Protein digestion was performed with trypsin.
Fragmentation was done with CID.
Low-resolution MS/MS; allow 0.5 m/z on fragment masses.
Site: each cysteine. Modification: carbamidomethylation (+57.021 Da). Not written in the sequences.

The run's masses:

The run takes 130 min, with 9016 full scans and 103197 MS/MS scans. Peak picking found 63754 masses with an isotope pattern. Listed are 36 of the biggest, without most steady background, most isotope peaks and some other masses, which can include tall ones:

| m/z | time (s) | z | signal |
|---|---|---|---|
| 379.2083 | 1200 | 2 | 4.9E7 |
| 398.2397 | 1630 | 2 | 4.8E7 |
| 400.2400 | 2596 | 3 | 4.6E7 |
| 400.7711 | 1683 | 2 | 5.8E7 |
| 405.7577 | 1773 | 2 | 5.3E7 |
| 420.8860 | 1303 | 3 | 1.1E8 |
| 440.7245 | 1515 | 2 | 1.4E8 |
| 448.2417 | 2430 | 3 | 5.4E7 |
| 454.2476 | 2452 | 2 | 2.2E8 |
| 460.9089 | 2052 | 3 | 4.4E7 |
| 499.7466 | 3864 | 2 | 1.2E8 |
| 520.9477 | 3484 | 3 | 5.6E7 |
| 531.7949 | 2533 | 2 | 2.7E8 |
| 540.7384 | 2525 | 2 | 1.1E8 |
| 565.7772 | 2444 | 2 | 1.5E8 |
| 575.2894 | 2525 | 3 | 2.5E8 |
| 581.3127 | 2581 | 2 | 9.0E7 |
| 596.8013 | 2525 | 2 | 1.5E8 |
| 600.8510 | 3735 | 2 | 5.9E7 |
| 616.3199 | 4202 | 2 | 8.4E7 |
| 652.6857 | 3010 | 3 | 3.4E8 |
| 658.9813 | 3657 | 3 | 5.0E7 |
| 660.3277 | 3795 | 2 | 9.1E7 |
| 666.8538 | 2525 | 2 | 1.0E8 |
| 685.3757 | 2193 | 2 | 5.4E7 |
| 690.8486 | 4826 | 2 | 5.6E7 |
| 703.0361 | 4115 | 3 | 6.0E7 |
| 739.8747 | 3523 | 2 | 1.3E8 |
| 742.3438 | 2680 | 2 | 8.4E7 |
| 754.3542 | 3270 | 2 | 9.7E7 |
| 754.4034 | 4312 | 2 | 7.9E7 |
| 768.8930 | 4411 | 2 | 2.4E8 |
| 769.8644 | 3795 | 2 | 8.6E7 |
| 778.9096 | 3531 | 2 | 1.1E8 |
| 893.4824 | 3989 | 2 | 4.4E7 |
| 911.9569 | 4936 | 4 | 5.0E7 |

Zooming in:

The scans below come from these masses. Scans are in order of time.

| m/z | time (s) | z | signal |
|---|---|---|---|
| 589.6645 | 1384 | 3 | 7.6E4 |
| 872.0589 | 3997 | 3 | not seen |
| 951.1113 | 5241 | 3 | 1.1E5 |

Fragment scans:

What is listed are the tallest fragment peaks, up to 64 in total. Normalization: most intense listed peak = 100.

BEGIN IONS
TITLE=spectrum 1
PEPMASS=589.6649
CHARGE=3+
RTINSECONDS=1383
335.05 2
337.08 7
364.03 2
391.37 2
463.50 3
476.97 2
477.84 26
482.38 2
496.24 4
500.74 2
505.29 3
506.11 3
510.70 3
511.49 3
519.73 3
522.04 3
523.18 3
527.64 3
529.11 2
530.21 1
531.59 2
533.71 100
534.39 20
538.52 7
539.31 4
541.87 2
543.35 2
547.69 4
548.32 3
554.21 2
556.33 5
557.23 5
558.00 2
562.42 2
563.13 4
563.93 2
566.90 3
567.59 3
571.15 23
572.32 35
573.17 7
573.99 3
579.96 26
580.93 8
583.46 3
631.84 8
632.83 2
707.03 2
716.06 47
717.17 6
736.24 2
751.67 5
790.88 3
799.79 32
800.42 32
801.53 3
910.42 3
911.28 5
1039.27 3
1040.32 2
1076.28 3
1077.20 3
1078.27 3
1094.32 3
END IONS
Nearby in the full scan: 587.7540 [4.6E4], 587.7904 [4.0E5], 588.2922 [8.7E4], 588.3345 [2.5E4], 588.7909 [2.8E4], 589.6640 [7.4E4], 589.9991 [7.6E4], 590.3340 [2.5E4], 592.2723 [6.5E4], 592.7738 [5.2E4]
What it could be:
  PAPAPAPAPAPAKPKEEK (fair, 80%)
Ion assignments: 477.84 is y14^3; 533.71 is y16^3; 583.46 is y11^2; 631.84 is y12^2; 716.06 is y14^2; 751.67 is y15^2; 799.79 is y16^2

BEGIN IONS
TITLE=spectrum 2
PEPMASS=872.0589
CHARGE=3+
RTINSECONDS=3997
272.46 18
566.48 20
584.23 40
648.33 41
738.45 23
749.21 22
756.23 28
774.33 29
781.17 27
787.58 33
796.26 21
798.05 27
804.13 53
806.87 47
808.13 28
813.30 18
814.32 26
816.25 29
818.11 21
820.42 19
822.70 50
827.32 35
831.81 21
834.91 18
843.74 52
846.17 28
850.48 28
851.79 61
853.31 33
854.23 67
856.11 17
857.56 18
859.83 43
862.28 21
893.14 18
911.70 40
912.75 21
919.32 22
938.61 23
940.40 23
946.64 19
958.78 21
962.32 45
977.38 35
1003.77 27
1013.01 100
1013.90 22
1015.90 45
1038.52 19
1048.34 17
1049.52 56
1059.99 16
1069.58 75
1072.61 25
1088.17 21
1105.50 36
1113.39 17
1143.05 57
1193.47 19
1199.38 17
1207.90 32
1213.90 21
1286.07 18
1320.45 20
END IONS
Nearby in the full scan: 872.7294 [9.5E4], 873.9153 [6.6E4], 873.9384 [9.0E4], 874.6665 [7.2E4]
What it could be:
  LSEFLTTSCCTHLSFMDPGPEGK (firm, 99%)
Ion assignments: 584.23 is y6; 774.33 is b7-H2O; 813.30 is y8-NH3; 893.14 is b15^2; 911.70 is y16^2; 958.78 is b16^2; 962.32 is y17^2; 977.38 is y9; 1013.01 is y18^2; 1015.90 is b17^2; 1069.58 is y19^2; 1143.05 is y20^2; 1199.38 is b10; 1207.90 is y21^2

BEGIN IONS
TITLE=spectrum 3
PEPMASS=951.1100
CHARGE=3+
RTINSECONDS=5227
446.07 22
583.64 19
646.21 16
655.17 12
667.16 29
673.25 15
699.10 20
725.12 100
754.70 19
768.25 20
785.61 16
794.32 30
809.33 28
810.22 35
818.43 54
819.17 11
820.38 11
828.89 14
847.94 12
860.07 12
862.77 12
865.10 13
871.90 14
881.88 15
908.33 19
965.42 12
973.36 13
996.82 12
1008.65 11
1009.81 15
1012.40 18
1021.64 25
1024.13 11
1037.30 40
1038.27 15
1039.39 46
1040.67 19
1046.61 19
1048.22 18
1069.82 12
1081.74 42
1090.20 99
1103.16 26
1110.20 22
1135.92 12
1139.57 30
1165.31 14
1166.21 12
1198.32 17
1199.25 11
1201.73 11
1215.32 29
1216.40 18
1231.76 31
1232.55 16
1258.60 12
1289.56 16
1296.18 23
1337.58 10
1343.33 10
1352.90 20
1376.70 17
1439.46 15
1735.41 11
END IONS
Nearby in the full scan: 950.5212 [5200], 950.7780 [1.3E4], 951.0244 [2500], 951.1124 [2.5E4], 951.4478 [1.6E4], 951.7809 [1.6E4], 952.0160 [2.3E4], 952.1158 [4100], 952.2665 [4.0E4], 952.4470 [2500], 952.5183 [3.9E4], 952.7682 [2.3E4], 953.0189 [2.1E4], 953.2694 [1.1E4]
What it could be:
  EN[Deamidated]DDVVSEDLVQQDVQDLYEAGELK (tentative, 50%)
  ENDDVVSEDLVQQDVQDLYEAGELK via the M+1 peak (speculative, 35%)
Ion assignments (best match): 446.07 is y4; 646.21 is y6; 655.17 is b6-H2O; 673.25 is b6 or b12^2; 754.70 is y13^2; 794.32 is b14^2; 809.33 is y7; 818.43 is y14^2; 965.42 is b17^2; 1037.30 is y9; 1038.27 is y9 M+1; 1046.61 is y18^2; 1090.20 is y19^2; 1139.57 is y20^2; 1165.31 is y10; 1166.21 is y10 M+1; 1198.32 is b11-H2O; 1199.25 is b11-H2O M+1; 1231.76 is b22^2

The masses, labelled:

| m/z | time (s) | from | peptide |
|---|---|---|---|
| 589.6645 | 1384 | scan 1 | PAPAPAPAPAPAKPKEEK (uncertain) |
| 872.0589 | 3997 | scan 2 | LSEFLTTSCCTHLSFMDPGPEGK |
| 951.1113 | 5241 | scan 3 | EN[Deamidated]DDVVSEDLVQQDVQDLYEAGELK (modification uncertain) |